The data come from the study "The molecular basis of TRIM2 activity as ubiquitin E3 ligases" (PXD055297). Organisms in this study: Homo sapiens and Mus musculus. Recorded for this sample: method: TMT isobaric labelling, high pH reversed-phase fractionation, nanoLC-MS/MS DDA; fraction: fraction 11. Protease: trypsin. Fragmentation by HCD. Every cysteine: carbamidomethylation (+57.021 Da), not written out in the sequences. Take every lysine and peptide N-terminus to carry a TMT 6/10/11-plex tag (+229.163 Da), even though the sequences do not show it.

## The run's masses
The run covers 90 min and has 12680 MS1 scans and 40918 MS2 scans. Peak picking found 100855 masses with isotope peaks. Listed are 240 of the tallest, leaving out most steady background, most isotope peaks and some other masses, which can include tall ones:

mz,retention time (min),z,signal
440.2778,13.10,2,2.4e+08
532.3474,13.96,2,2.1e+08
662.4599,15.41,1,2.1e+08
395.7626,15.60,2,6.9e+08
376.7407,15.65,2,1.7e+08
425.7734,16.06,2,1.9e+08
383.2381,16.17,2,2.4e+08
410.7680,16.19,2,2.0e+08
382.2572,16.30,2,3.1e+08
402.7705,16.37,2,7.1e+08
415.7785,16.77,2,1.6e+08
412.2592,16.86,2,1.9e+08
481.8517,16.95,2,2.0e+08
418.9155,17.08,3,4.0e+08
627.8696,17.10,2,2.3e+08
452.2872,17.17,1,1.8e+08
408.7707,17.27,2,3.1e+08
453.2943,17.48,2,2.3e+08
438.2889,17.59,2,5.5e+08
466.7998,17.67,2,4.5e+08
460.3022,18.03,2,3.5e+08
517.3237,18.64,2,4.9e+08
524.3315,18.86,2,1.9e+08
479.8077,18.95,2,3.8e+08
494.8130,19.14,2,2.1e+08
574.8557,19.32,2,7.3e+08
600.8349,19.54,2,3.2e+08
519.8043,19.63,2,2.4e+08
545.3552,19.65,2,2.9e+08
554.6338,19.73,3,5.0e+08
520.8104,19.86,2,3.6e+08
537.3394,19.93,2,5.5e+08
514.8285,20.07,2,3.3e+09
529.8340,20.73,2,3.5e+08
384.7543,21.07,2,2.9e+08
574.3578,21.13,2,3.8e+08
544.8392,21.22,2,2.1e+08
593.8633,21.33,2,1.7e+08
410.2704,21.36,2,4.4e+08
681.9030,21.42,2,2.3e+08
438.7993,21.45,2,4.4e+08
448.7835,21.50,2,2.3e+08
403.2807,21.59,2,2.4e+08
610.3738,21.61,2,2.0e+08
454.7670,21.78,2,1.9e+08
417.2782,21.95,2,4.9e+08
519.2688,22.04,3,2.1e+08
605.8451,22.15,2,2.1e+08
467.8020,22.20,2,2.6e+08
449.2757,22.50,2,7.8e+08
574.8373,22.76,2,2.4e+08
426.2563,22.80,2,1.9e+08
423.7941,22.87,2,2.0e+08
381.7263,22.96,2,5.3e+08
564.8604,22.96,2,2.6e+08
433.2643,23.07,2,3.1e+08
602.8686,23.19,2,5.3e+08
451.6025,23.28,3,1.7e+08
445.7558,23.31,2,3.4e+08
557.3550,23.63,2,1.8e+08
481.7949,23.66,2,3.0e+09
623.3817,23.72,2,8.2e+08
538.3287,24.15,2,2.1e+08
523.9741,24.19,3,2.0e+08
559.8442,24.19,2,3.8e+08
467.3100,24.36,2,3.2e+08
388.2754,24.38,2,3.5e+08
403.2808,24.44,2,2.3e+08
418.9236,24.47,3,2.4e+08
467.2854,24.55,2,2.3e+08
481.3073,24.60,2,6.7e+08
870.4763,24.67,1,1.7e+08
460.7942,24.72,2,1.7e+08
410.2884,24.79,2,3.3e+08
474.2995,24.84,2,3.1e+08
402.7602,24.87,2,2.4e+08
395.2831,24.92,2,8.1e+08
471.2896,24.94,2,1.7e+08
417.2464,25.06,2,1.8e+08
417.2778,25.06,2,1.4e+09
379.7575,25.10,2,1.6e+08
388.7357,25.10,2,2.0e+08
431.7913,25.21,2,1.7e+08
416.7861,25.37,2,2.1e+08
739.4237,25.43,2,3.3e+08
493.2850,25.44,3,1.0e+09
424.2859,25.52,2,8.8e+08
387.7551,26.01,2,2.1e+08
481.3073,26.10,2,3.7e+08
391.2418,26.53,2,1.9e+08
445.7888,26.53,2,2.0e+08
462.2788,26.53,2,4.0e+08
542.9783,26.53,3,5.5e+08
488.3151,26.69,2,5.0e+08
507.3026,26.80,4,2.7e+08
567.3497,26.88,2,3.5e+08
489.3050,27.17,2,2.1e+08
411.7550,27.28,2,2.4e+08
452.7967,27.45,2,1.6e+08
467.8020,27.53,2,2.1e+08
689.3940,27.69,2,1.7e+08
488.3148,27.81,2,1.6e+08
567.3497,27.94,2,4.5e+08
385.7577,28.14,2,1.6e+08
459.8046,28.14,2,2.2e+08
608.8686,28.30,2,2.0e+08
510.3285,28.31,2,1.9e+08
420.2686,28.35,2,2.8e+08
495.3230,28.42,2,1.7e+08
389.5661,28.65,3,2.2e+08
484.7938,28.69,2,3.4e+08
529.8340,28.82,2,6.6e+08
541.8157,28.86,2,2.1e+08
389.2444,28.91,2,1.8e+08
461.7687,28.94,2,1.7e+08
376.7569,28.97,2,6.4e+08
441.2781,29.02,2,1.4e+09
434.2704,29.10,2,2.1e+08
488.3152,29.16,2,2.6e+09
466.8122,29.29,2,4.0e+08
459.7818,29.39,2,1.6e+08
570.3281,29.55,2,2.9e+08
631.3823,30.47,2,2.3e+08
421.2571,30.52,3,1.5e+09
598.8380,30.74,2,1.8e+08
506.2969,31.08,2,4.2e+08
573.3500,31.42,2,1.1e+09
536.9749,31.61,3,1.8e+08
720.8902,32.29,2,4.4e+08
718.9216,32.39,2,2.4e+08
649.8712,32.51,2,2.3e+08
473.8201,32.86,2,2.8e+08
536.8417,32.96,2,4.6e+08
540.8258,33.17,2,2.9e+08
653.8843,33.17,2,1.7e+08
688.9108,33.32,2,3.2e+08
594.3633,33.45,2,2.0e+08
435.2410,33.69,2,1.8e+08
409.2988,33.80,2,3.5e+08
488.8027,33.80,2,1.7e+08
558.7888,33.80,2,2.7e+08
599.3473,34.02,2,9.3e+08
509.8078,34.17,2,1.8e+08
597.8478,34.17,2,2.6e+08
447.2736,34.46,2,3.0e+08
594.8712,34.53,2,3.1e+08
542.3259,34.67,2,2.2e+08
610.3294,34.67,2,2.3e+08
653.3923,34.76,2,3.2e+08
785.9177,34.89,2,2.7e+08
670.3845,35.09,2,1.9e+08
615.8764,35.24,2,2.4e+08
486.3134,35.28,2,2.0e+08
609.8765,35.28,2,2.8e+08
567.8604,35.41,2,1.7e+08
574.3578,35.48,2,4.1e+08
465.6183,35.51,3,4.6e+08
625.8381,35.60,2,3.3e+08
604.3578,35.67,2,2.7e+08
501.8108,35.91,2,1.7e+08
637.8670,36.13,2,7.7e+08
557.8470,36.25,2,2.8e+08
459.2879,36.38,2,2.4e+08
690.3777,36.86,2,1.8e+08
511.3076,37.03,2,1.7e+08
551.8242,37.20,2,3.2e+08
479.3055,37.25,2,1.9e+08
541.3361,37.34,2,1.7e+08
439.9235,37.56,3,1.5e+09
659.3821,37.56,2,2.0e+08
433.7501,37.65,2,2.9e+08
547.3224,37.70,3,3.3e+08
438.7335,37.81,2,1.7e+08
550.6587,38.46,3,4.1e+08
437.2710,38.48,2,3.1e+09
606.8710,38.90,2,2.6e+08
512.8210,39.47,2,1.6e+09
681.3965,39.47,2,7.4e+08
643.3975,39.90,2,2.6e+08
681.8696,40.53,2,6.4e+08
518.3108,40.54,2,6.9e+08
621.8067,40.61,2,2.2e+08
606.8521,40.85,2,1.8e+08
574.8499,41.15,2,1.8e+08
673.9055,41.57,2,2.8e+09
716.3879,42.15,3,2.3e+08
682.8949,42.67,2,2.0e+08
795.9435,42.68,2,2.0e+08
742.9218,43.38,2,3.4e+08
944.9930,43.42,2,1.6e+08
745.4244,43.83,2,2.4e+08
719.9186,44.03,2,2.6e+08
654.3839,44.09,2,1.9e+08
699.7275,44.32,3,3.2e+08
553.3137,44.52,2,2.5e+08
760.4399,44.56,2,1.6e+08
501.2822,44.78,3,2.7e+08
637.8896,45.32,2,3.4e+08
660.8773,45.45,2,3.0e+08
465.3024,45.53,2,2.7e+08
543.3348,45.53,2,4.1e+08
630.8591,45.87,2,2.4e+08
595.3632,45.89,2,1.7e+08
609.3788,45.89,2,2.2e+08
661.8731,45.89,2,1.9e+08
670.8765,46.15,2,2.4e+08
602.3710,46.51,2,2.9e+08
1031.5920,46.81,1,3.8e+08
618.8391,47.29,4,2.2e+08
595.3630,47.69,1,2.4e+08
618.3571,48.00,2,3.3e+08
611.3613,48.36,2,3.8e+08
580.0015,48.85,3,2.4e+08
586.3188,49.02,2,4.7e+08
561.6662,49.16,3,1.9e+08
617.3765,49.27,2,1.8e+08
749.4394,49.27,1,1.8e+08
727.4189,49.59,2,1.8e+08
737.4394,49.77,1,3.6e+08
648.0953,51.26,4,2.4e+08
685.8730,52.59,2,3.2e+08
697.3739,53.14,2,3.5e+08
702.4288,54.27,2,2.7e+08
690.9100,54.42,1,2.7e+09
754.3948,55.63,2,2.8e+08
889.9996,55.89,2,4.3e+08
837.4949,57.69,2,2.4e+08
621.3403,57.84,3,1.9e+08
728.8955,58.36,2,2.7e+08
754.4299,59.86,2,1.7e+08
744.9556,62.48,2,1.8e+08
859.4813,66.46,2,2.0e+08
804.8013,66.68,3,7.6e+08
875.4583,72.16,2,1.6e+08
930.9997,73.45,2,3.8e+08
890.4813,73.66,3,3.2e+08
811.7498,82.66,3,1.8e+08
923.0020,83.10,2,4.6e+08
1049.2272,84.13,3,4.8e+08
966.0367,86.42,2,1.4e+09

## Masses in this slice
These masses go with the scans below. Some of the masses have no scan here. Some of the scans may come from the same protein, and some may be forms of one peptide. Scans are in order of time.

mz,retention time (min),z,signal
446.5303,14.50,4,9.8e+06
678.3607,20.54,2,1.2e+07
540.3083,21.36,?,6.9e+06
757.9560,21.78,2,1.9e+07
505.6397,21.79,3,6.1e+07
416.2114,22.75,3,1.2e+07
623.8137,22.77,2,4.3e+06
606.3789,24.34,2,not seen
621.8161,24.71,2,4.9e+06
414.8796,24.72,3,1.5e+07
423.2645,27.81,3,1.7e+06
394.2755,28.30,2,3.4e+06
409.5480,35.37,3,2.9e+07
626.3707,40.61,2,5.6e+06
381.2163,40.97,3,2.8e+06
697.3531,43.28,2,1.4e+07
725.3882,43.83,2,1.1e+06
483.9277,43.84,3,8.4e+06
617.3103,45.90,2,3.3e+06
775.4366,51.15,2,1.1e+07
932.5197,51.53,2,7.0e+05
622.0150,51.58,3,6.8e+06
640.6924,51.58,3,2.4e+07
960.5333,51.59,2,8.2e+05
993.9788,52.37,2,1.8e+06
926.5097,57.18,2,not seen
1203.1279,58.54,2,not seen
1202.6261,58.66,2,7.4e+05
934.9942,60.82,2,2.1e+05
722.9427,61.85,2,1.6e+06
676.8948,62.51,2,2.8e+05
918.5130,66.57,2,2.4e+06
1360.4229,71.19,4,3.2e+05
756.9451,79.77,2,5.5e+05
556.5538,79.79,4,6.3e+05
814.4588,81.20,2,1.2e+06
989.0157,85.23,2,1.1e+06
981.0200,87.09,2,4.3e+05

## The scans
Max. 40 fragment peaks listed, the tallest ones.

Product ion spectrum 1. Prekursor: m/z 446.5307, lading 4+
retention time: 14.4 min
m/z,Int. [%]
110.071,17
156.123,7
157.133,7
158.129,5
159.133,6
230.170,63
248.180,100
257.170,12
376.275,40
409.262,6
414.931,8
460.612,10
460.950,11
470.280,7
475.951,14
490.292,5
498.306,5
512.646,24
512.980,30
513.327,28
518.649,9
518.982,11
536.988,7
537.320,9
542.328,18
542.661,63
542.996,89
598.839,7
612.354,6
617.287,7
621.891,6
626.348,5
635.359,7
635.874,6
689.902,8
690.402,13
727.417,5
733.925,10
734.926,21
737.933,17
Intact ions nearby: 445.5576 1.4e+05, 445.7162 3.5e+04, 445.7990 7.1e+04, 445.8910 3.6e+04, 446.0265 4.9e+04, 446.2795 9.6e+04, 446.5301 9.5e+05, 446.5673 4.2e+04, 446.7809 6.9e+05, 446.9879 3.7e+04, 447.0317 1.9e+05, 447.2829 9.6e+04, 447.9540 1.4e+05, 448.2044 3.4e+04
Matched peaks: -
Shortlist: unassigned

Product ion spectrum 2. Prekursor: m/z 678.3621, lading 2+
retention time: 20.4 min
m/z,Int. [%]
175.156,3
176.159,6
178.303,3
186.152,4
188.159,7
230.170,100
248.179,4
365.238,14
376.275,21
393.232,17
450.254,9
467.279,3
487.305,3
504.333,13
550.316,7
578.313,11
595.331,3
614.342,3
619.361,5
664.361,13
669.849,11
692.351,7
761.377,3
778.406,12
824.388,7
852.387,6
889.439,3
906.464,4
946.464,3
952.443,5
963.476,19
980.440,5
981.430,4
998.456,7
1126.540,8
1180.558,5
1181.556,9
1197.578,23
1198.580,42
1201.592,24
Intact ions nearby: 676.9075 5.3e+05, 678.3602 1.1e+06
Matched peaks: 376.275 y1 +K, 504.333 y2 +Q, 664.361 y3 +C, 778.406 y4 +N, 906.464 y5 +Q, 393.232 b1 +Y, 450.254 b2 +G, 578.313 b3 +Q, 692.351 b4 +N, 852.387 b5 +C, 980.440 b6 +Q, 487.305 y2-NH3, 761.377 y4-NH3, 889.439 y5-NH3, 946.464 y6-NH3, 365.238 a1, 550.316 a3, 824.388 a5, 952.443 a6, 669.849 precursor-NH3++, 230.170 whole tag
Shortlist:
1. YGQNCQK (0.99)
Source protein: Protein phosphatase 1G (Ppm1g, Q61074)

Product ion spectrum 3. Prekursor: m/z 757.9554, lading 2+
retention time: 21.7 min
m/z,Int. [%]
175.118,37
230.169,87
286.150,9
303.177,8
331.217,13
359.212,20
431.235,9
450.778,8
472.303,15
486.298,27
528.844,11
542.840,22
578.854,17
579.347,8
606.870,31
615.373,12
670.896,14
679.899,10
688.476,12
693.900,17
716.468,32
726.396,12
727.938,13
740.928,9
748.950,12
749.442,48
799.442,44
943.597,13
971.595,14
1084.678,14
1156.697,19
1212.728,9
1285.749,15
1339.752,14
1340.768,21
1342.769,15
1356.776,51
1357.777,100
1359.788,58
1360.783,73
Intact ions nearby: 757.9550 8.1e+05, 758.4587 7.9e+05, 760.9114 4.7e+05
Matched peaks: 175.118 y1 +R, 303.177 y2 +Q, 431.235 y3 +Q, 799.442 y7, 1156.697 y8 +K, 578.854 y8++, 359.212 b1 +E, 716.468 b2 +K, 450.778 b4++ +PS, 971.595 b5 +A, 486.298 b5++, 1084.678 b6 +I, 542.840 b6++, 1212.728 b7 +Q, 606.870 b7++, 670.896 b8++ +Q, 286.150 y2-NH3, 331.217 a1, 688.476 a2, 943.597 a5, 748.950 precursor-H2O++, 749.442 precursor-NH3++, 230.169 whole tag
Shortlist:
1. EKPSAIQQR (0.99)
Source protein: Eukaryotic initiation factor 4A-I (Eif4a1, P60843) (or a close relative)

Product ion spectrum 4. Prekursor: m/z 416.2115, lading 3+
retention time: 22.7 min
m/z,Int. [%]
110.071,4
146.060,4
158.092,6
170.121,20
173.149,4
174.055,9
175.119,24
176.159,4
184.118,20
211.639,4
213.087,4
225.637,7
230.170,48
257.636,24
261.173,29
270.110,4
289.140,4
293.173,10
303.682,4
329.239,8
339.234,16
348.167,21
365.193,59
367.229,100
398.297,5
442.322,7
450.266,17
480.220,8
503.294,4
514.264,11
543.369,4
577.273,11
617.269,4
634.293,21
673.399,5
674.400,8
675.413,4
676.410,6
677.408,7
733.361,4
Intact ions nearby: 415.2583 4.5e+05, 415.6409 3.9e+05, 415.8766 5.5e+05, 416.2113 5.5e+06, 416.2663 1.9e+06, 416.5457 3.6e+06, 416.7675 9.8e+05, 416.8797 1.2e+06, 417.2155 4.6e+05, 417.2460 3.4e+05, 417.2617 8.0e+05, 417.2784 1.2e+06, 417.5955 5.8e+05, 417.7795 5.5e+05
Matched peaks: 175.119 y1 +R, 365.193 y2 +W(kyn), 480.220 y3 +D, 577.273 y4 +P, 289.140 y4++, 634.293 y5 +G, 733.361 y6 +V, 367.229 b1 +H, 184.118 b1++, 514.264 b2 +M(ox), 257.636 b2++, 158.092 y1-NH3, 348.167 y2-NH3, 617.269 y5-NH3, 450.266 b2-CH4SO, 339.234 a1, 213.087 int. PD, 270.110 int. GPD, 110.071 Imm-H, 230.170 whole tag
Shortlist:
1. HM(ox)VGPDW(kyn)R (0.90)
Source protein: 5'-nucleotidase domain containing 2 (Nt5dc2, A0A2I3BR81)

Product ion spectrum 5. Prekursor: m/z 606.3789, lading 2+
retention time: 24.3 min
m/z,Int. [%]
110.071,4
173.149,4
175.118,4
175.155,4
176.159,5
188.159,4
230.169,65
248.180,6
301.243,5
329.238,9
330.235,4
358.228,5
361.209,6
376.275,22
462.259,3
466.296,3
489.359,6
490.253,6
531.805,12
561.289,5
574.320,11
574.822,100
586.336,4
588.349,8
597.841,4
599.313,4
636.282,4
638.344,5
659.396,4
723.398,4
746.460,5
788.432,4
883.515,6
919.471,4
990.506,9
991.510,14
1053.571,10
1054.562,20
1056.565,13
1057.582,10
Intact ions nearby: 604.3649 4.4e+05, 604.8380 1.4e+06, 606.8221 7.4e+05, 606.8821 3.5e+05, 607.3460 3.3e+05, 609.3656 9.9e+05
Matched peaks: 376.275 y1 +K, 746.460 y5, 883.515 y6 +H, 329.238 b1 +V, 466.296 b2 +H, 638.344 b4 +GD, 301.243 a1, 110.071 Imm-H, 230.169 whole tag
Shortlist:
1. VHGDVVK (0.90)
Source protein: Inositol 1,4,5-trisphosphate-gated calcium channel ITPR3 (Itpr3, P70227)

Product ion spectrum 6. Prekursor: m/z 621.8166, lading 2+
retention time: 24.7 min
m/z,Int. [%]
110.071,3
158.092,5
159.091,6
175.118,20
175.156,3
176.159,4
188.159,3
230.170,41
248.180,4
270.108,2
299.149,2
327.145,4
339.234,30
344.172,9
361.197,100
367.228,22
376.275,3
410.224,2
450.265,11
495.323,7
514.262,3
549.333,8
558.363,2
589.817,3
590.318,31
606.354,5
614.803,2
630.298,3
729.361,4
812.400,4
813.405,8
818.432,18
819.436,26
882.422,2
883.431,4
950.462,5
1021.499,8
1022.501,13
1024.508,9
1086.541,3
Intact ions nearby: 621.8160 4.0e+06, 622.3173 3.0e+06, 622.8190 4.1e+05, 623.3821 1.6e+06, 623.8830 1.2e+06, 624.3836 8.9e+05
Compared with scan 4, the neutral mass is about 3.99 Da lighter. The peaks in common include that scan's b1, b2 and y1. Shifted by that mass: scan 4's y2 to 361.197, y5 to 630.298, y6 to 729.361.
Matched peaks: 175.118 y1 +R, 361.197 y2 +W, 630.298 y5 +GPD, 729.361 y6 +V, 367.228 b1 +H, 514.262 b2 +M(ox), 158.092 y1-NH3, 344.172 y2-NH3, 812.400 y7-CH4SO, 450.265 b2-CH4SO, 549.333 b3-CH4SO, 606.354 b4-CH4SO, 818.432 b6-CH4SO, 339.234 a1, 589.817 precursor-CH4SO++, 270.108 int. GPD, 110.071 Imm-H, 159.091 Imm-W, 230.170 whole tag
Shortlist:
1. HM(ox)VGPDWR (0.99)
Source protein: 5'-nucleotidase domain containing 2 (Nt5dc2, A0A2I3BR81)

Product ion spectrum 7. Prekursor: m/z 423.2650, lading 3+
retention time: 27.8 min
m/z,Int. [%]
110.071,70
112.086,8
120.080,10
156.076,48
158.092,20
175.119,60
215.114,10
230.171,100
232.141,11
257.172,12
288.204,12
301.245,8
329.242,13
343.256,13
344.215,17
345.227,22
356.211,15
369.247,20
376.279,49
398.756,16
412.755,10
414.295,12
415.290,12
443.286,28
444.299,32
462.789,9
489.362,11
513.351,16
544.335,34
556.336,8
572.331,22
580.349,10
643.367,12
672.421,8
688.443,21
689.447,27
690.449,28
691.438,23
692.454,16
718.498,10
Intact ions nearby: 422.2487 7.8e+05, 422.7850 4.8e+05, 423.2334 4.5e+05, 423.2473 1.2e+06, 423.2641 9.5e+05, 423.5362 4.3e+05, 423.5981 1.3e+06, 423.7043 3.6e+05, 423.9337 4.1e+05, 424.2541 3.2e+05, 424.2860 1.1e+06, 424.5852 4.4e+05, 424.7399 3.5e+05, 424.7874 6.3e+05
Matched peaks: 175.119 y1 +R, 232.141 y2 +G, 345.227 y3 +I, 444.299 y4 +V, 356.211 b4++, 412.755 b5++ +L, 158.092 y1-NH3, 215.114 y2-NH3, 580.349 b3-NH3, 112.086 Imm-R-NH3, 230.171 whole tag
Shortlist:
1. RPNNLVIGR (0.99)
Source protein: Ribosome production factor 2 homolog (Rpf2, Q9JJ80)

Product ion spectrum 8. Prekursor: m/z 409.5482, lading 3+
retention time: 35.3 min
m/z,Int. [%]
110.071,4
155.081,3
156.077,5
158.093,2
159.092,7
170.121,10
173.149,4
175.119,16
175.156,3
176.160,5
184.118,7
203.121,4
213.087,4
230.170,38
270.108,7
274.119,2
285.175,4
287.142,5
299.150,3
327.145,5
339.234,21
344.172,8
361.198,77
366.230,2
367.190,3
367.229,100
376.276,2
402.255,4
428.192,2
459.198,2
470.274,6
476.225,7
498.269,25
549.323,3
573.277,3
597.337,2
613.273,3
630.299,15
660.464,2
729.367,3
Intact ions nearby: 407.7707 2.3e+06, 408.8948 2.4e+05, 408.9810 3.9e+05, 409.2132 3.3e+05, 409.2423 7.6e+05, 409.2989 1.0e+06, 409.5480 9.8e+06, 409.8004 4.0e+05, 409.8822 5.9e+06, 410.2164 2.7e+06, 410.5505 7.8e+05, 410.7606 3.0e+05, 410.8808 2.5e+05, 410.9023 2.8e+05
Compared with scan 6, the neutral mass is about 16.00 Da lighter. The peaks in common include scan 6's b1, y1, y2, y5 and y6. Shifted by that mass: that scan's b2 to 498.269.
Matched peaks: 175.119 y1 +R, 361.198 y2 +W, 476.225 y3 +D, 573.277 y4 +P, 287.142 y4++, 630.299 y5 +G, 729.367 y6 +V, 367.229 b1 +H, 184.118 b1++, 498.269 b2 +M, 597.337 b3 +V, 158.093 y1-NH3, 344.172 y2-NH3, 459.198 y3-NH3, 613.273 y5-NH3, 339.234 a1, 470.274 a2, 155.081 int. GP, 213.087 int. PD, 270.108 int. GPD, 110.071 Imm-H, 159.092 Imm-W, 230.170 whole tag
Shortlist:
1. HMVGPDWR (0.99)
Source protein: 5'-nucleotidase domain containing 2 (Nt5dc2, A0A2I3BR81)

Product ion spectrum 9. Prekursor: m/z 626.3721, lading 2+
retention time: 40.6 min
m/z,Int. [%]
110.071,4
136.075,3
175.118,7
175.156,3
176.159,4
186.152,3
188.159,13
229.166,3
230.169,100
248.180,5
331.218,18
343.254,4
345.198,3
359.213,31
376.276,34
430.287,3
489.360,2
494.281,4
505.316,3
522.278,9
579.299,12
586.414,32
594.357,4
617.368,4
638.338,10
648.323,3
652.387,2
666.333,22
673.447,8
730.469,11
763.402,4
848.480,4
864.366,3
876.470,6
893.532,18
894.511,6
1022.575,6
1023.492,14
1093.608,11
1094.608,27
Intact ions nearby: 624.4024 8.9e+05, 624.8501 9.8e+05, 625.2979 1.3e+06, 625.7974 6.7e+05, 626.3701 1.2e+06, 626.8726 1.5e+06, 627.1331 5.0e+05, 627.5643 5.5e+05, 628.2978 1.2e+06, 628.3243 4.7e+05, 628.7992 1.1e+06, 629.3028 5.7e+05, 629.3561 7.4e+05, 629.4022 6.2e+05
Matched peaks: 376.276 y1 +K, 489.360 y2 +L, 586.414 y3 +P, 673.447 y4 +S, 730.469 y5 +G, 893.532 y6 +Y, 359.213 b1 +E, 522.278 b2 +Y, 579.299 b3 +G, 666.333 b4 +S, 876.470 b6 +PL, 648.323 b4-H2O, 331.218 a1, 494.281 a2, 638.338 a4, 848.480 a6, 617.368 precursor-H2O++, 136.075 Imm-Y, 230.169 whole tag
Shortlist:
1. EYGSPLK (0.99)
Source protein: Cyclin-dependent kinase 11B (Cdk11b, P24788) (or a close relative)

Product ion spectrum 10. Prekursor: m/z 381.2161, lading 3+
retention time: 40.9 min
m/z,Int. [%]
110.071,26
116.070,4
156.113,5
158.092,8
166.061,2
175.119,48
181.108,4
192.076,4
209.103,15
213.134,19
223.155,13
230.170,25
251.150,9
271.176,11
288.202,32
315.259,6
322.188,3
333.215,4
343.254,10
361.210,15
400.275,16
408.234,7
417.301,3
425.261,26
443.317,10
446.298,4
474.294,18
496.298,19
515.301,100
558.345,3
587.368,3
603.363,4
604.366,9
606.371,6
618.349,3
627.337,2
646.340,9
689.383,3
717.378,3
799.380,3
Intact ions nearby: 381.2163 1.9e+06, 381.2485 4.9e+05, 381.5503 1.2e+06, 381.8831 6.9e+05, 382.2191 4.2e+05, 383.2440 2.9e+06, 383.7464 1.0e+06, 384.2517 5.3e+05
Matched peaks: 175.119 y1 +R, 288.202 y2 +I, 425.261 y3 +H, 213.134 y3++, 496.298 y4 +A, 627.337 y5 +M, 799.380 y7 +GD, 343.254 b1 +L, 400.275 b2 +G, 515.301 b3 +D, 646.340 b4 +M, 717.378 b5 +A, 158.092 y1-NH3, 271.176 y2-NH3, 408.234 y3-NH3, 315.259 a1, 618.349 a4, 689.383 a5, 181.108 int. AH-CO, 209.103 int. AH, 223.155 int. HI-CO, 251.150 int. HI, 322.188 int. AHI, 110.071 Imm-H, 230.170 whole tag
Shortlist:
1. LGDMAHIR (0.99)
Source protein: 5'-nucleotidase domain containing 2 (Nt5dc2, A0A2I3BR81)

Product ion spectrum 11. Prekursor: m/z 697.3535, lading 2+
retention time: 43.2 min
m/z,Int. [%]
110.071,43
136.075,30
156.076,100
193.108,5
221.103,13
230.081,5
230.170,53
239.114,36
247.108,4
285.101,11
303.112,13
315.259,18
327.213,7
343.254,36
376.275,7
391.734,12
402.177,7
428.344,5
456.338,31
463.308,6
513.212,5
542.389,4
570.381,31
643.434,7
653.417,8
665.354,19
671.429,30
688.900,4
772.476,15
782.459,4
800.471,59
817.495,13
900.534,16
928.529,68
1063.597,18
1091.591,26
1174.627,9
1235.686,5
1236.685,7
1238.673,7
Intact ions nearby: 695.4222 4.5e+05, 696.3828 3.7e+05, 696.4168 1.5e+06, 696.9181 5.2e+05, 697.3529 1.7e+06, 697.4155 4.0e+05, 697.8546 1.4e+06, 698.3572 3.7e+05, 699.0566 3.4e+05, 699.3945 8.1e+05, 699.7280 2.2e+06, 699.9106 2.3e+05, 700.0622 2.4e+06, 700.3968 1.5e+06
Matched peaks: 156.076 y1 +H, 303.112 y2 +M(ox), 343.254 b1 +I, 456.338 b2 +I, 570.381 b3 +N, 671.429 b4 +T, 800.471 b5 +E, 928.529 b6 +Q, 1091.591 b7 +Y, 239.114 y2-CH4SO, 285.101 y2-H2O, 402.177 y3-CH4SO, 653.417 b4-H2O, 782.459 b5-H2O, 1174.627 b8-CH4SO, 315.259 a1, 428.344 a2, 542.389 a3, 643.434 a4, 772.476 a5, 900.534 a6, 1063.597 a7, 665.354 precursor-CH4SO++, 110.071 Imm-H, 136.075 Imm-Y, 230.170 whole tag
Shortlist:
1. IINTEQYM(ox)H (0.99)
Source protein: 5'-nucleotidase domain containing 2 (Nt5dc2, A0A2I3BR81)

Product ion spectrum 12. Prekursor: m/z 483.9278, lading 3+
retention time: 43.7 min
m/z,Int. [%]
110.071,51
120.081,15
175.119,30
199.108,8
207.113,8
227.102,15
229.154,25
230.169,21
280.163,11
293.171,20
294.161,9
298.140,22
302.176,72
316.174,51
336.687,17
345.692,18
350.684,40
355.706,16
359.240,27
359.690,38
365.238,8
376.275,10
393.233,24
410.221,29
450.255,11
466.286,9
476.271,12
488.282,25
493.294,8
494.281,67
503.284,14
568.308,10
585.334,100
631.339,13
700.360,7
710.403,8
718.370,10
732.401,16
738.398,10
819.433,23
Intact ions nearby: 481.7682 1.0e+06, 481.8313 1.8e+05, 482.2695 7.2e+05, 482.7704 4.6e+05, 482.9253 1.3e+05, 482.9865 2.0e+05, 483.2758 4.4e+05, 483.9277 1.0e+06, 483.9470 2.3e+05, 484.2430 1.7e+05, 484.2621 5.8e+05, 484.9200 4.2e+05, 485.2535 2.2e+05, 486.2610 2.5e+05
Matched peaks: 175.119 y1 +R, 359.240 y3 +AL, 488.282 y4 +E, 585.334 y5 +P, 293.171 y5++, 732.401 y6 +F, 819.433 y7 +S, 410.221 y7++, 393.233 b1 +Y, 494.281 b2 +T, 631.339 b3 +H, 316.174 b3++, 718.370 b4 +S, 359.690 b4++, 568.308 y5-NH3, 476.271 b2-H2O, 700.360 b4-H2O, 350.684 b4-H2O++, 365.238 a1, 466.286 a2, 199.108 int. PE-CO, 227.102 int. PE, 298.140 int. PEA, 110.071 Imm-H, 120.081 Imm-F, 230.169 whole tag
Shortlist:
1. YTHSFPEALR (0.99)
Source protein: NAD kinase 2, mitochondrial (Nadk2, Q8C5H8)

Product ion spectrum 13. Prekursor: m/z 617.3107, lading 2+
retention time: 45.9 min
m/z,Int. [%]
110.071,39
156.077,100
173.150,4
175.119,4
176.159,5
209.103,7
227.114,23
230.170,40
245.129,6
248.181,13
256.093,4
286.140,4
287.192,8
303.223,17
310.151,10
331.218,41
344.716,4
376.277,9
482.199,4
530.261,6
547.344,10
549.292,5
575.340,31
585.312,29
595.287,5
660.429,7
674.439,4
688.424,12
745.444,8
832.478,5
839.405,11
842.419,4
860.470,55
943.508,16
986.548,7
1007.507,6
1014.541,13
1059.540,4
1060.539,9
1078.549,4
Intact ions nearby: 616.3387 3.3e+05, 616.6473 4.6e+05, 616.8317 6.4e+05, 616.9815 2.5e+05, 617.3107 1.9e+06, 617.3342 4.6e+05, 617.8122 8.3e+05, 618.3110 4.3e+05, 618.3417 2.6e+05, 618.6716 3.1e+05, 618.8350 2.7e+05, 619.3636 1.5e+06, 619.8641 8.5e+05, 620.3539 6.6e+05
Matched peaks: 156.077 y1 +H, 227.114 y2 +A, 331.218 b1 +T, 575.340 b3 +PF, 688.424 b4 +L, 745.444 b5 +G, 860.470 b6 +D, 1007.507 b7 +M(ox), 1078.549 b8 +A, 209.103 y2-H2O, 310.151 y3-CH4SO, 482.199 y5-CH4SO, 595.287 y6-CH4SO, 839.405 y8-CH4SO, 943.508 b7-CH4SO, 1014.541 b8-CH4SO, 1060.539 b8-H2O, 303.223 a1, 547.344 a3, 660.429 a4, 832.478 a6, 585.312 precursor-CH4SO++, 245.129 int. PF, 286.140 int. LGD, 530.261 int. PFLGD, 110.071 Imm-H, 230.170 whole tag
Shortlist:
1. TPFLGDM(ox)AH (0.99)
Source protein: 5'-nucleotidase domain containing 2 (Nt5dc2, A0A2I3BR81)

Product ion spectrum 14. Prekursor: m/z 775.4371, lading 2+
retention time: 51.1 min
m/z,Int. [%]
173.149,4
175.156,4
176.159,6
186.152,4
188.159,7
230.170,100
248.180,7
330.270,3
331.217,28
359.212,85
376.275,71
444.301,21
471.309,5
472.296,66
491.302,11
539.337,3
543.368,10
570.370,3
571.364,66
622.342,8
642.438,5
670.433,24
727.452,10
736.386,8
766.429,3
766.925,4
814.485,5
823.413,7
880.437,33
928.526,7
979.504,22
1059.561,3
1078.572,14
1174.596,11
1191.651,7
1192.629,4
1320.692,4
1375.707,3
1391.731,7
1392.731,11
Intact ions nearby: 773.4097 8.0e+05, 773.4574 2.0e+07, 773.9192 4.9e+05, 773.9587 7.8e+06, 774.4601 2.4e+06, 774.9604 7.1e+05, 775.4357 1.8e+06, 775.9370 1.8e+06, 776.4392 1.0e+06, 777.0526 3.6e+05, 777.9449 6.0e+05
Matched peaks: 376.275 y1 +K, 491.302 y2 +D, 622.342 y3 +M, 736.386 y4 +N, 823.413 y5 +S, 880.437 y6 +G, 979.504 y7 +V, 1078.572 y8 +V, 1191.651 y9 +I, 359.212 b1 +E, 472.296 b2 +I, 571.364 b3 +V, 670.433 b4 +V, 727.452 b5 +G, 814.485 b6 +S, 928.526 b7 +N, 1059.561 b8 +M, 1174.596 b9 +D, 331.217 a1, 444.301 a2, 543.368 a3, 642.438 a4, 766.429 precursor-H2O++, 766.925 precursor-NH3++, 230.170 whole tag
Shortlist:
1. EIVVGSNMDK (0.99)
Source protein: Cyclin-dependent kinase 11B (Cdk11b, P24788) (or a close relative)

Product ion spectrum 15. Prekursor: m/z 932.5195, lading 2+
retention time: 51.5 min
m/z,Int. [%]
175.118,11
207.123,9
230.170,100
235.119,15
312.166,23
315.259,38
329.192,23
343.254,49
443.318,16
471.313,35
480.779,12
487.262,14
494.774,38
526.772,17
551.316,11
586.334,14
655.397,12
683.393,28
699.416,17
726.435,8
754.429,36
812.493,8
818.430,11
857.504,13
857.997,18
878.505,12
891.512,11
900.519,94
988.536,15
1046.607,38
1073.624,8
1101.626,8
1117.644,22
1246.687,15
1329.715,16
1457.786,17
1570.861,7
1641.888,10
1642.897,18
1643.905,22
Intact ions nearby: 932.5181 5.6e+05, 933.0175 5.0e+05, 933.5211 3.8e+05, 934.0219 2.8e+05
Matched peaks: 175.118 y1 +R, 329.192 y3 +PG, 487.262 y5 +GT, 586.334 y6 +V, 699.416 y7 +I, 812.493 y8 +I, 1046.607 y10 +PH, 1117.644 y11 +A, 1246.687 y12 +E, 343.254 b1 +L, 471.313 b2 +Q, 818.430 b5 +M(ox)EA, 526.772 b7++ +PH, 312.166 y3-NH3, 1457.786 y14-CH4SO, 683.393 b4-CH4SO, 754.429 b5-CH4SO, 988.536 b7-CH4SO, 1101.626 b8-CH4SO, 315.259 a1, 443.318 a2, 900.519 precursor-CH4SO++, 230.170 whole tag
Shortlist:
1. LQM(ox)EAPHIIVGTPGR (0.99)
Source protein: Eukaryotic initiation factor 4A-I (Eif4a1, P60843)

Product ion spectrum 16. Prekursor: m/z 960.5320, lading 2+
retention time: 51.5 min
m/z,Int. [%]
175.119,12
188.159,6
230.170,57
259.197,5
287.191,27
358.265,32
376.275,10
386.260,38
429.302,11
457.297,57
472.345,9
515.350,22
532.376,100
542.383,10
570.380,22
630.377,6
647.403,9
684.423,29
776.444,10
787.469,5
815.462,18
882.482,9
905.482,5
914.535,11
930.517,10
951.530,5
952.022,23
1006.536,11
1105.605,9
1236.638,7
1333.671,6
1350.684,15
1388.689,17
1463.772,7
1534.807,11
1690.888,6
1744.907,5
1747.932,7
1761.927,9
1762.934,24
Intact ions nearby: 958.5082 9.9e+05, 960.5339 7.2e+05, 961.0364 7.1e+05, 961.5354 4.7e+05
Matched peaks: 175.119 y1 +R, 532.376 y2 +K, 647.403 y3 +D, 776.444 y4 +E, 905.482 y5 +E, 1006.536 y6 +T, 1105.605 y7 +V, 1236.638 y8 +M, 1350.684 y9 +N, 1463.772 y10 +I, 1534.807 y11 +A, 287.191 b1 +G, 386.260 b2 +V, 457.297 b3 +A, 570.380 b4 +I, 684.423 b5 +N, 815.462 b6 +M, 914.535 b7 +V, 1388.689 b11, 515.350 y2-NH3, 630.377 y3-NH3, 1333.671 y9-NH3, 259.197 a1, 358.265 a2, 429.302 a3, 542.383 a4, 787.469 a6, 951.530 precursor-H2O++, 952.022 precursor-NH3++, 230.170 whole tag
Shortlist:
1. GVAINMVTEEDKR (0.99)
Source protein: Eukaryotic initiation factor 4A-I (Eif4a1, P60843)

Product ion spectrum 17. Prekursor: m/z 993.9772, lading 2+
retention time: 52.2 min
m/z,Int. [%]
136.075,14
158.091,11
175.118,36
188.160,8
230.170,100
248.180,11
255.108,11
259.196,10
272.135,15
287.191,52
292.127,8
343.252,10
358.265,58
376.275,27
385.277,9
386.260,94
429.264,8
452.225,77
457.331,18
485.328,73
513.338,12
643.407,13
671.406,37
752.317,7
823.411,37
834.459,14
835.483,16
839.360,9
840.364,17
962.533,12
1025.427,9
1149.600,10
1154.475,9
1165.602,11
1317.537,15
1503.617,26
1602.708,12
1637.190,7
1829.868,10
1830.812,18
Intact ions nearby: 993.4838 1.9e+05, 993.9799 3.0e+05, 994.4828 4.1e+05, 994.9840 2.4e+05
Matched peaks: 175.118 y1 +R, 452.225 y3 +YN, 839.360 y7, 1025.427 y9 +GE, 287.191 b1 +G, 386.260 b2 +V, 485.328 b3 +V, 671.406 b4 +W, 962.533 b6 +YQ, 158.091 y1-NH3, 272.135 y2-NH3, 259.196 a1, 358.265 a2, 457.331 a3, 643.407 a4, 292.127 int. YQ, 136.075 Imm-Y, 230.170 whole tag
Shortlist:
1. GVVWYQGESNADYNR (0.99)
Source protein: Sialate O-acetylesterase (Siae, P70665)

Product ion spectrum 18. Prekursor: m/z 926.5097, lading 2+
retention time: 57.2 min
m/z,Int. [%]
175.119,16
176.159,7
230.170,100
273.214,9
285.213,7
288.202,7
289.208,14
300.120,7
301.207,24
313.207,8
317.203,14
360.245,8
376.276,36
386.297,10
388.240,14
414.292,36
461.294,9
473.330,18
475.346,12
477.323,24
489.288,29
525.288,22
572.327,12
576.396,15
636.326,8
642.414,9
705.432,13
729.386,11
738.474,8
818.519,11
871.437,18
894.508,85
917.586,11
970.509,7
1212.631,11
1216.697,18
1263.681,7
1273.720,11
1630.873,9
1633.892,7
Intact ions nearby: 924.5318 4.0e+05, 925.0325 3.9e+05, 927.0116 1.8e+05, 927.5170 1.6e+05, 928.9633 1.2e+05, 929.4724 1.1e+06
Matched peaks: 376.276 y1 +K, 477.323 y2 +T, 576.396 y3 +V, 705.432 y4 +E, 818.519 y5 +L, 917.586 y6 +V, 1216.697 y9 +PSD, 317.203 b1 +S, 388.240 b2 +A, 489.288 b3 +T, 636.326 b4 +M(ox), 572.327 b4-CH4SO, 871.437 b7-CH4SO, 970.509 b8-CH4SO, 1212.631 b10-CH4SO, 289.208 a1, 360.245 a2, 461.294 a3, 894.508 precursor-CH4SO++, 300.120 int. PSD, 230.170 whole tag
Shortlist:
1. SATM(ox)PSDVLEVTK (0.99)
Source protein: Eukaryotic initiation factor 4A-I (Eif4a1, P60843)

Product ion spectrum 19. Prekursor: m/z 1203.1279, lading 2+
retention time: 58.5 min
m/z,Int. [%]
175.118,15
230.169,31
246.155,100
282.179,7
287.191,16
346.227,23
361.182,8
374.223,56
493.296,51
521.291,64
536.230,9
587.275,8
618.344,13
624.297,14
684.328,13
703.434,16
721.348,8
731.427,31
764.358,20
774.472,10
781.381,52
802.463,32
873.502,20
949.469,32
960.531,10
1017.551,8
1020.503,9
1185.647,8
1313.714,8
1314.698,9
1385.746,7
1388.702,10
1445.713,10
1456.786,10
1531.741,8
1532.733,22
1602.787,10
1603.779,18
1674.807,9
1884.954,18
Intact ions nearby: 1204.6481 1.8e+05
Matched peaks: 175.118 y1 +R, 246.155 y2 +A, 361.182 y3 +D, 587.275 y5 +PE, 684.328 y6 +P, 781.381 y7 +P, 949.469 y9 +PA, 1020.503 y10 +A, 1531.741 y16, 1602.787 y17 +A, 287.191 b1 +G, 374.223 b2 +S, 521.291 b3 +F, 618.344 b4 +P, 731.427 b5 +L, 802.463 b6 +A, 873.502 b7 +A, 960.531 b8 +S, 1017.551 b9 +G, 1185.647 b11 +PA, 764.358 y7-NH3, 346.227 a2, 493.296 a3, 703.434 a5, 774.472 a6, 282.179 int. PLA, 536.230 int. PPPED, 230.169 whole tag, 1532.733 y16 M+1, 1603.779 y17 M+1
Shortlist:
1. GSFPLAASGPAQAAPAPPPEDAR isolated at M+1 (0.90)
2. GSFPLAASGPAQ(deam)AAPAPPPEDAR (0.05)
Deamidation and a 13C precursor both add about 1 Da.
Source protein: Polyisoprenoid diphosphate/phosphate phosphohydrolase PLPP6 (Plpp6, Q9D4F2)

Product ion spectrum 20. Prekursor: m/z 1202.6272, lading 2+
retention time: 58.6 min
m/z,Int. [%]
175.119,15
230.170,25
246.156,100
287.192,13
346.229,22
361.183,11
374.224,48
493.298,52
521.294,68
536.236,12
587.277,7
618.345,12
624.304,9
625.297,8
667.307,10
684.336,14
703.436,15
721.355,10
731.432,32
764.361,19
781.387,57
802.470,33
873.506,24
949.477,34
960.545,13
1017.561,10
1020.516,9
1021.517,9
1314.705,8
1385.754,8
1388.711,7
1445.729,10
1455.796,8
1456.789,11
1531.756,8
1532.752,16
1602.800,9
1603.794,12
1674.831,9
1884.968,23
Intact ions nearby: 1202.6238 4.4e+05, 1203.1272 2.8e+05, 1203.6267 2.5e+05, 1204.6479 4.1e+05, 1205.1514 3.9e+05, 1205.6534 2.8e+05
Matched peaks: 175.119 y1 +R, 246.156 y2 +A, 361.183 y3 +D, 587.277 y5 +PE, 684.336 y6 +P, 781.387 y7 +P, 949.477 y9 +PA, 1020.516 y10 +A, 1531.756 y16, 1602.800 y17 +A, 287.192 b1 +G, 374.224 b2 +S, 521.294 b3 +F, 618.345 b4 +P, 731.432 b5 +L, 802.470 b6 +A, 873.506 b7 +A, 960.545 b8 +S, 1017.561 b9 +G, 1455.796 b14, 667.307 y6-NH3, 764.361 y7-NH3, 346.229 a2, 493.298 a3, 703.436 a5, 536.236 int. PPPED, 230.170 whole tag, 1021.517 y10 M+1, 1456.789 b14 M+1, 1603.794 y17 M+1
Shortlist:
1. GSFPLAASGPAQAAPAPPPEDAR (0.99)
Source protein: Polyisoprenoid diphosphate/phosphate phosphohydrolase PLPP6 (Plpp6, Q9D4F2)

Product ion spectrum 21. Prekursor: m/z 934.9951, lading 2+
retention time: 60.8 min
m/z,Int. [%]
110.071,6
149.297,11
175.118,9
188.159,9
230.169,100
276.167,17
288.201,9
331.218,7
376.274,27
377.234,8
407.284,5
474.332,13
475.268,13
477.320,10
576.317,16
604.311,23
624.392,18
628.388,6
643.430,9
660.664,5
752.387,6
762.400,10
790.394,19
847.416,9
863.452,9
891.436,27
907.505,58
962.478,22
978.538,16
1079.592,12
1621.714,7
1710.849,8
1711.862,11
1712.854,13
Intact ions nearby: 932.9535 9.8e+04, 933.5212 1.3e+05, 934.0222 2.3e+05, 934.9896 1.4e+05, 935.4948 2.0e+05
Matched peaks: 376.274 y1 +K, 477.320 y2 +T, 624.392 y3 +F, 907.505 y6 +PGE, 978.538 y7 +A, 1079.592 y8 +T, 331.218 b1 +T, 475.268 b3 +GS, 604.311 b4 +E, 790.394 b5 +W, 891.436 b6 +T, 962.478 b7 +A, 576.317 a4, 762.400 a5, 230.169 whole tag
Shortlist:
1. TGSEWTAPGEFTK (0.99)
Source protein: N-acetyl-beta-glucosaminyl-glycoprotein 4-beta-N-acetylgalactosaminyltransferase 1 (B4galnt4, Q766D5)

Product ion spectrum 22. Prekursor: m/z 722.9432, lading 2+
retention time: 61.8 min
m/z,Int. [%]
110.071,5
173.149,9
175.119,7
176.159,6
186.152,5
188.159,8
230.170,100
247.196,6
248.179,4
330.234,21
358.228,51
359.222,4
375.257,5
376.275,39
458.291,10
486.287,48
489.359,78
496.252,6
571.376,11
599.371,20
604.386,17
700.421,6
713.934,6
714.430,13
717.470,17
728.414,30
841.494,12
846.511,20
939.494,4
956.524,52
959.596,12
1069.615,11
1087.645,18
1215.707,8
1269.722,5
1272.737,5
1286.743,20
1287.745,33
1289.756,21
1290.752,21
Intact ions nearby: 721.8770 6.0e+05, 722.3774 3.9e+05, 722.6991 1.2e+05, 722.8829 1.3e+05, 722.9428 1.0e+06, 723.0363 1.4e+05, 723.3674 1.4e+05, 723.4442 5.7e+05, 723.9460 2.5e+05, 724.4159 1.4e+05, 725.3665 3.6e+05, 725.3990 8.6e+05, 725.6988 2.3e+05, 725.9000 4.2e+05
Matched peaks: 376.275 y1 +K, 489.359 y2 +L, 604.386 y3 +D, 717.470 y4 +L, 846.511 y5 +E, 959.596 y6 +I, 358.228 b1 +Q, 486.287 b2 +Q, 599.371 b3 +I, 728.414 b4 +E, 841.494 b5 +L, 956.524 b6 +D, 1069.615 b7 +L, 939.494 b6-NH3, 330.234 a1, 458.291 a2, 571.376 a3, 700.421 a4, 713.934 precursor-H2O++, 714.430 precursor-NH3++, 230.170 whole tag
Shortlist:
1. QQIELDLK (0.99)
Source protein: Eukaryotic initiation factor 4A-I (Eif4a1, P60843)

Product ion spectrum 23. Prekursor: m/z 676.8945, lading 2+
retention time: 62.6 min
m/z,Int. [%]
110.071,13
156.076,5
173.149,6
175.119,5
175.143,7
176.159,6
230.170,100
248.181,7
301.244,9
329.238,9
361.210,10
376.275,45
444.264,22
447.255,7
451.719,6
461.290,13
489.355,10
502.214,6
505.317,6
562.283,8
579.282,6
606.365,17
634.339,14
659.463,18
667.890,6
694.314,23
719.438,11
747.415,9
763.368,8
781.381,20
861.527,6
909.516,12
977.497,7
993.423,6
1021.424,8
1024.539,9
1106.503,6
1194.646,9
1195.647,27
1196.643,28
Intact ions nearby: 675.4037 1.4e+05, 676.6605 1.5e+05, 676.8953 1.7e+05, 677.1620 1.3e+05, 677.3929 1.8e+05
Matched peaks: 376.275 y1 +K, 505.317 y2 +E, 606.365 y3 +T, 719.438 y4 +L, 909.516 y5 +W(kyn), 1024.539 y6 +D, 329.238 b1 +V, 444.264 b2 +D, 634.339 b3 +W(kyn), 747.415 b4 +L, 977.497 b6 +TE, 301.244 a1, 667.890 precursor-H2O++, 230.170 whole tag
Shortlist:
1. VDW(kyn)LTEK (0.90)
Source protein: Eukaryotic initiation factor 4A-I (Eif4a1, P60843) (or a close relative)

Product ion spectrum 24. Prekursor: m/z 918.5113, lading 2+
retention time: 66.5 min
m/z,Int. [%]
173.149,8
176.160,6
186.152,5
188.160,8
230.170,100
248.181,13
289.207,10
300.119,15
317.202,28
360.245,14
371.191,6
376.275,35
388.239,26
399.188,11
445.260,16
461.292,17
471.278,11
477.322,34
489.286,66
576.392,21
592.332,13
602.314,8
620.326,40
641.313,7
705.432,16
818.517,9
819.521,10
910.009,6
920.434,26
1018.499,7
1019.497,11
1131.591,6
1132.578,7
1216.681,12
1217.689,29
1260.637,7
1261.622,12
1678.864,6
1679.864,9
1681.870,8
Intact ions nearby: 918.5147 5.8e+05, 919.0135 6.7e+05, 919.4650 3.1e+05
Compared with scan 18, this peptide measures about 16.00 Da lighter. Recurring here: scan 18's b1, b2, b3, y1, y2, y3, y4 and y5. Shifted by that mass: scan 18's b4 to 620.326.
Matched peaks: 376.275 y1 +K, 477.322 y2 +T, 576.392 y3 +V, 705.432 y4 +E, 818.517 y5 +L, 317.202 b1 +S, 388.239 b2 +A, 489.286 b3 +T, 620.326 b4 +M, 1018.499 b8, 1131.591 b9 +L, 1260.637 b10 +E, 471.278 b3-H2O, 602.314 b4-H2O, 289.207 a1, 360.245 a2, 461.292 a3, 592.332 a4, 300.119 int. PSD, 399.188 int. PSDV, 641.313 int. PSDVLE, 230.170 whole tag
Shortlist:
1. SATMPSDVLEVTK (0.99)
Source protein: Eukaryotic initiation factor 4A-I (Eif4a1, P60843)

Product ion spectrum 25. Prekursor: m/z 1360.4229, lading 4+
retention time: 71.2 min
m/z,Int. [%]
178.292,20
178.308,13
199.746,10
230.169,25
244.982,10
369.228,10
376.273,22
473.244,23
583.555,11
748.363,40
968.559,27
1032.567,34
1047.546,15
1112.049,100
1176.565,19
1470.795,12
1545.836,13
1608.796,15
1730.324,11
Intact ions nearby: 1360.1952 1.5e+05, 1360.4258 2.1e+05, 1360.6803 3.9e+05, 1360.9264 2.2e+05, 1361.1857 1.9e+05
Matched peaks: -
Shortlist: unidentified

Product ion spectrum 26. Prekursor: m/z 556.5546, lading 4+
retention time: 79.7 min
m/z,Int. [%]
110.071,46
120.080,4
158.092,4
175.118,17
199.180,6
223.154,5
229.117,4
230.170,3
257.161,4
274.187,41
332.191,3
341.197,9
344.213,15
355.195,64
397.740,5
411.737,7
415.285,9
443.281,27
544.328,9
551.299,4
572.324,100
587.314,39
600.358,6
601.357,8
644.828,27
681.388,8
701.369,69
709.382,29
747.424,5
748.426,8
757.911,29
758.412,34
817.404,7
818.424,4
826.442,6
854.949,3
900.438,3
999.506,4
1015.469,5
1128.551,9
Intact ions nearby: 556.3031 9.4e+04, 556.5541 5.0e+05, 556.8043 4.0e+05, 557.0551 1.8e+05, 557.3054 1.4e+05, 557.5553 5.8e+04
Matched peaks: 175.118 y1 +R, 274.187 y2 +V, 817.404 y7, 587.314 y10++ +SLR, 644.828 y11++ +D, 701.369 y12++ +I, 757.911 y13++ +I, 826.442 y14++ +H, 551.299 y14+++, 344.213 b1 +N, 443.281 b2 +V, 572.324 b3 +E, 709.382 b4 +H, 355.195 b4++, 411.737 b5++ +I, 158.092 y1-NH3, 257.161 y2-NH3, 415.285 a2, 544.328 a3, 681.388 a4, 229.117 int. VE, 110.071 Imm-H, 230.170 whole tag, 758.412 y13++ M+1
Shortlist:
1. NVEHIIDSLRDEGIEVR (0.99)
Source protein: NAD kinase 2, mitochondrial (Nadk2, Q8C5H8)

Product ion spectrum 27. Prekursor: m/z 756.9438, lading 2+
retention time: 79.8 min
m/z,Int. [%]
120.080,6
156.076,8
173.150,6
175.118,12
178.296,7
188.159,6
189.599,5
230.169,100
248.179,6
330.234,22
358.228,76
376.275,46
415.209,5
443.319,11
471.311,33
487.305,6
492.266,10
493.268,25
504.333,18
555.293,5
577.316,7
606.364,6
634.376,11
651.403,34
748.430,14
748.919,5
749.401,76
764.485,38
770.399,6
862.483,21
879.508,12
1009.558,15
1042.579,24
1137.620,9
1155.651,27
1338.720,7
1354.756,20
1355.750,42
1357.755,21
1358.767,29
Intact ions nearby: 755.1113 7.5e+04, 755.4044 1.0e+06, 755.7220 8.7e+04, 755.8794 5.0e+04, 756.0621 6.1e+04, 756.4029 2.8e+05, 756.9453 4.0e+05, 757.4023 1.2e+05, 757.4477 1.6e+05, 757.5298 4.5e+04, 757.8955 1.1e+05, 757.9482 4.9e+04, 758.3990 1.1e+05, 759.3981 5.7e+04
Matched peaks: 376.275 y1 +K, 504.333 y2 +Q, 651.403 y3 +F, 764.485 y4 +I, 879.508 y5 +D, 1042.579 y6 +Y, 1155.651 y7 +I, 358.228 b1 +Q, 471.311 b2 +I, 634.376 b3 +Y, 749.401 b4 +D, 862.483 b5 +I, 1009.558 b6 +F, 1137.620 b7 +Q, 487.305 y2-NH3, 330.234 a1, 443.319 a2, 748.430 precursor-NH3++, 120.080 Imm-F, 230.169 whole tag
Shortlist:
1. QIYDIFQK (0.99)
Source protein: Eukaryotic initiation factor 4A-I (Eif4a1, P60843)

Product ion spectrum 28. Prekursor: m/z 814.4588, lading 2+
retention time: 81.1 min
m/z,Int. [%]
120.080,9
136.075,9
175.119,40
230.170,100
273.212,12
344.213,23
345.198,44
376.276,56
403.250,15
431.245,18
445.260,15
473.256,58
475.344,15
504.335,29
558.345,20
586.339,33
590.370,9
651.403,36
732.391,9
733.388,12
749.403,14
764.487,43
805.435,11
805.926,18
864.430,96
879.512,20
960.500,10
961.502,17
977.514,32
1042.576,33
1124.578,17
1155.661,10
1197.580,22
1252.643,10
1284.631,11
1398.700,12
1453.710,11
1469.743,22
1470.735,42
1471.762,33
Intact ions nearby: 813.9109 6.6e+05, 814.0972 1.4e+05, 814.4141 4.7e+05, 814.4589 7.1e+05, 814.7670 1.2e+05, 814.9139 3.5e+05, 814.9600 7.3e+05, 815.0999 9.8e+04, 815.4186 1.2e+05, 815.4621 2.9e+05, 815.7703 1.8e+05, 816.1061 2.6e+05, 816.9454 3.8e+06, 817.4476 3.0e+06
Compared with scan 27, the neutral mass is about 115.03 Da heavier. Shared peaks include that scan's y1, y2, y3, y4, y5, y6 and y7. Shifted by that mass: that scan's b1 to 473.256 (b2 here), b2 to 586.339 (b3 here), b3 to 749.403 (b4 here), b4 to 864.430 (b5 here), b5 to 977.514 (b6 here).
Matched peaks: 376.276 y1 +K, 504.335 y2 +Q, 651.403 y3 +F, 764.487 y4 +I, 879.512 y5 +D, 1042.576 y6 +Y, 1155.661 y7 +I, 345.198 b1 +D, 473.256 b2 +Q, 586.339 b3 +I, 749.403 b4 +Y, 864.430 b5 +D, 977.514 b6 +I, 1124.578 b7 +F, 1252.643 b8 +Q, 445.260 a2, 558.345 a3, 120.080 Imm-F, 136.075 Imm-Y, 230.170 whole tag
Shortlist:
1. DQIYDIFQK (0.99)
Source protein: Eukaryotic initiation factor 4A-I (Eif4a1, P60843)

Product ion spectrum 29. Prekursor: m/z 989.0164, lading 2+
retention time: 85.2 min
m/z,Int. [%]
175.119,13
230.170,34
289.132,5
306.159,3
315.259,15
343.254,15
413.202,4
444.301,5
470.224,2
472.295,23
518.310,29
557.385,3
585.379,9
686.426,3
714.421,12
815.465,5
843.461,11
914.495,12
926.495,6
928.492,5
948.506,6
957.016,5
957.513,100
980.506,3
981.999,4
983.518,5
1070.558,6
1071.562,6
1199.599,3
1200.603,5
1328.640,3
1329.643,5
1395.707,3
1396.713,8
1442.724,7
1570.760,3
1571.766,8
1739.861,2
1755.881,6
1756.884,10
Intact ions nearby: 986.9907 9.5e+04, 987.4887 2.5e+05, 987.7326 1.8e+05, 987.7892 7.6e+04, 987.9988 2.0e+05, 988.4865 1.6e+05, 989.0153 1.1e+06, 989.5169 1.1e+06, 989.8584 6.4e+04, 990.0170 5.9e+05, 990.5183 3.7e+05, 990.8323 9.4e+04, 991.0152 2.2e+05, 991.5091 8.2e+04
Matched peaks: 175.119 y1 +R, 306.159 y2 +M, 518.310 y4 +LV, 343.254 b1 +I, 472.295 b2 +E, 585.379 b3 +L, 714.421 b4 +E, 843.461 b5 +E, 289.132 y2-NH3, 1070.558 y10-CH4SO, 1199.599 y11-CH4SO, 1328.640 y12-CH4SO, 926.495 b6-CH4SO, 983.518 b7-CH4SO, 1395.707 b11-CH4SO, 315.259 a1, 444.301 a2, 557.385 a3, 686.426 a4, 815.465 a5, 957.016 precursor-CH4SO++, 980.506 precursor-NH3++, 413.202 int. PSLD, 230.170 whole tag, 1071.562 y10-CH4SO M+1
Shortlist:
1. IELEEM(ox)GPSLDLVMR (0.99)
Source protein: Ribosome production factor 2 homolog (Rpf2, Q9JJ80)

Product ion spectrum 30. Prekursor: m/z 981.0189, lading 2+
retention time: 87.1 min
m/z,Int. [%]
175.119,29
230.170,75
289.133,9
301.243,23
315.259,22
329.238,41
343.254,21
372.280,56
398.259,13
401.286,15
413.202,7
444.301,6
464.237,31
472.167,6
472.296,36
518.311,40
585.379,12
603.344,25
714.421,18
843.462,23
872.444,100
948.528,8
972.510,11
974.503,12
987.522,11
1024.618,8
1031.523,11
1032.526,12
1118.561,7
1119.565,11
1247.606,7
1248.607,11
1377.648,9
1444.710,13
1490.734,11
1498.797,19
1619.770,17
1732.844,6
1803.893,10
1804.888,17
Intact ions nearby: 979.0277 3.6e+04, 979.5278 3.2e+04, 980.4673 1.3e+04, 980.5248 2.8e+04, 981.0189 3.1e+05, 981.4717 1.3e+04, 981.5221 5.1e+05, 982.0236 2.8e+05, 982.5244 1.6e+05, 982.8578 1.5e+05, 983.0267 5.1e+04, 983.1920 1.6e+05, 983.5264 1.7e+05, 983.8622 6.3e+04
Relative to scan 29, this peptide measures about 15.99 Da lighter. The peaks in common include scan 29's b1, b2, b3, b4, b5, y1 and y4.
Matched peaks: 175.119 y1 +R, 518.311 y4 +LVM, 987.522 y9, 1118.561 y10 +M, 1247.606 y11 +E, 343.254 b1 +I, 472.296 b2 +E, 585.379 b3 +L, 714.421 b4 +E, 843.462 b5 +E, 974.503 b6 +M, 1031.523 b7 +G, 289.133 y2-NH3, 315.259 a1, 444.301 a2, 972.510 precursor-NH3++, 413.202 int. PSLD, 230.170 whole tag, 1032.526 b7 M+1
Shortlist:
1. IELEEMGPSLDLVMR (0.99)
Source protein: Ribosome production factor 2 homolog (Rpf2, Q9JJ80)

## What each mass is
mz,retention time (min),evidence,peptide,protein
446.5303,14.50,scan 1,unknown,-
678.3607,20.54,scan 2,YGQNCQK,Ppm1g
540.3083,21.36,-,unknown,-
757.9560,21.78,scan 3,EKPSAIQQR,Eif4a1 (or a close relative)
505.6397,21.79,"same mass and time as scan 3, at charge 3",EKPSAIQQR,Eif4a1 (or a close relative)
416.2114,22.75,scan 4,HM(ox)VGPDW(kyn)R,Nt5dc2
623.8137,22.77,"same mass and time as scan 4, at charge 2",HM(ox)VGPDW(kyn)R,Nt5dc2
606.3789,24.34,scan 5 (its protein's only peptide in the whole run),VHGDVVK,Itpr3 (rests on one peptide)
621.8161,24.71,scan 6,HM(ox)VGPDWR,Nt5dc2
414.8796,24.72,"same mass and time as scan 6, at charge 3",HM(ox)VGPDWR,Nt5dc2
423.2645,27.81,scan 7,RPNNLVIGR,Rpf2
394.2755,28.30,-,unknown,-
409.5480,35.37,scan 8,HMVGPDWR,Nt5dc2
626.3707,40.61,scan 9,EYGSPLK,Cdk11b (or a close relative)
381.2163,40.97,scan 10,LGDMAHIR,Nt5dc2
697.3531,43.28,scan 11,IINTEQYM(ox)H,Nt5dc2
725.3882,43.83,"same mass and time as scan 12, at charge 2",YTHSFPEALR,Nadk2
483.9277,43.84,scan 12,YTHSFPEALR,Nadk2
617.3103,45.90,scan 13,TPFLGDM(ox)AH,Nt5dc2
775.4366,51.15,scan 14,EIVVGSNMDK,Cdk11b (or a close relative)
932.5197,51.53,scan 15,LQM(ox)EAPHIIVGTPGR,Eif4a1
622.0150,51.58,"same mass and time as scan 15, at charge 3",LQM(ox)EAPHIIVGTPGR,Eif4a1
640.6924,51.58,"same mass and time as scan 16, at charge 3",GVAINMVTEEDKR,Eif4a1
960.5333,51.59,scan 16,GVAINMVTEEDKR,Eif4a1
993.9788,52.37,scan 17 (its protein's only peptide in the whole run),GVVWYQGESNADYNR,Siae (rests on one peptide)
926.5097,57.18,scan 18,SATM(ox)PSDVLEVTK,Eif4a1
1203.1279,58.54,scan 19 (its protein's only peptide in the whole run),GSFPLAASGPAQAAPAPPPEDAR isolated at M+1,Plpp6 (rests on one peptide)
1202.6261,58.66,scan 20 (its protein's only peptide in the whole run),GSFPLAASGPAQAAPAPPPEDAR,Plpp6 (rests on one peptide)
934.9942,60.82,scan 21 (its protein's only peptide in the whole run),TGSEWTAPGEFTK,B4galnt4 (rests on one peptide)
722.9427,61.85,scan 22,QQIELDLK,Eif4a1
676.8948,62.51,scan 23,VDW(kyn)LTEK,Eif4a1 (or a close relative)
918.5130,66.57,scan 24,SATMPSDVLEVTK,Eif4a1
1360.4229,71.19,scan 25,unknown,-
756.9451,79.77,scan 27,QIYDIFQK,Eif4a1
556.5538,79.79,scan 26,NVEHIIDSLRDEGIEVR,Nadk2
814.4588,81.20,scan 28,DQIYDIFQK,Eif4a1
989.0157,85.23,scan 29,IELEEM(ox)GPSLDLVMR,Rpf2
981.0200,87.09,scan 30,IELEEMGPSLDLVMR,Rpf2

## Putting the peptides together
- Scans 3, 15, 16, 18, 22, 23, 24, 27 and 28: 8 peptides of Eukaryotic initiation factor 4A-I (Eif4a1, P60843). These scans cover residues 53-61, 92-99, 147-161, 194-202, 213-225, 285-291 and 370-382 of its 406 residues. 2 of the peptides could also come from a close relative.
- Scans 4, 6, 8, 10, 11 and 13: 4 peptides of 5'-nucleotidase domain containing 2 (Nt5dc2, A0A2I3BR81). These scans cover residues 314-321, 421-429 and 543-553 of its 553 residues.
- Scans 7, 29 and 30: 2 peptides of Ribosome production factor 2 homolog (Rpf2, Q9JJ80). These scans cover residues 99-107 and 212-226 of its 306 residues.
- Scans 9 and 14: 2 peptides of Cyclin-dependent kinase 11B (Cdk11b, P24788). These scans cover residues 491-500 and 575-581 of its 784 residues. Each could also come from a close relative.
- Scans 12 and 26: 2 peptides of NAD kinase 2, mitochondrial (Nadk2, Q8C5H8). These scans cover residues 109-125 and 186-195 of its 452 residues.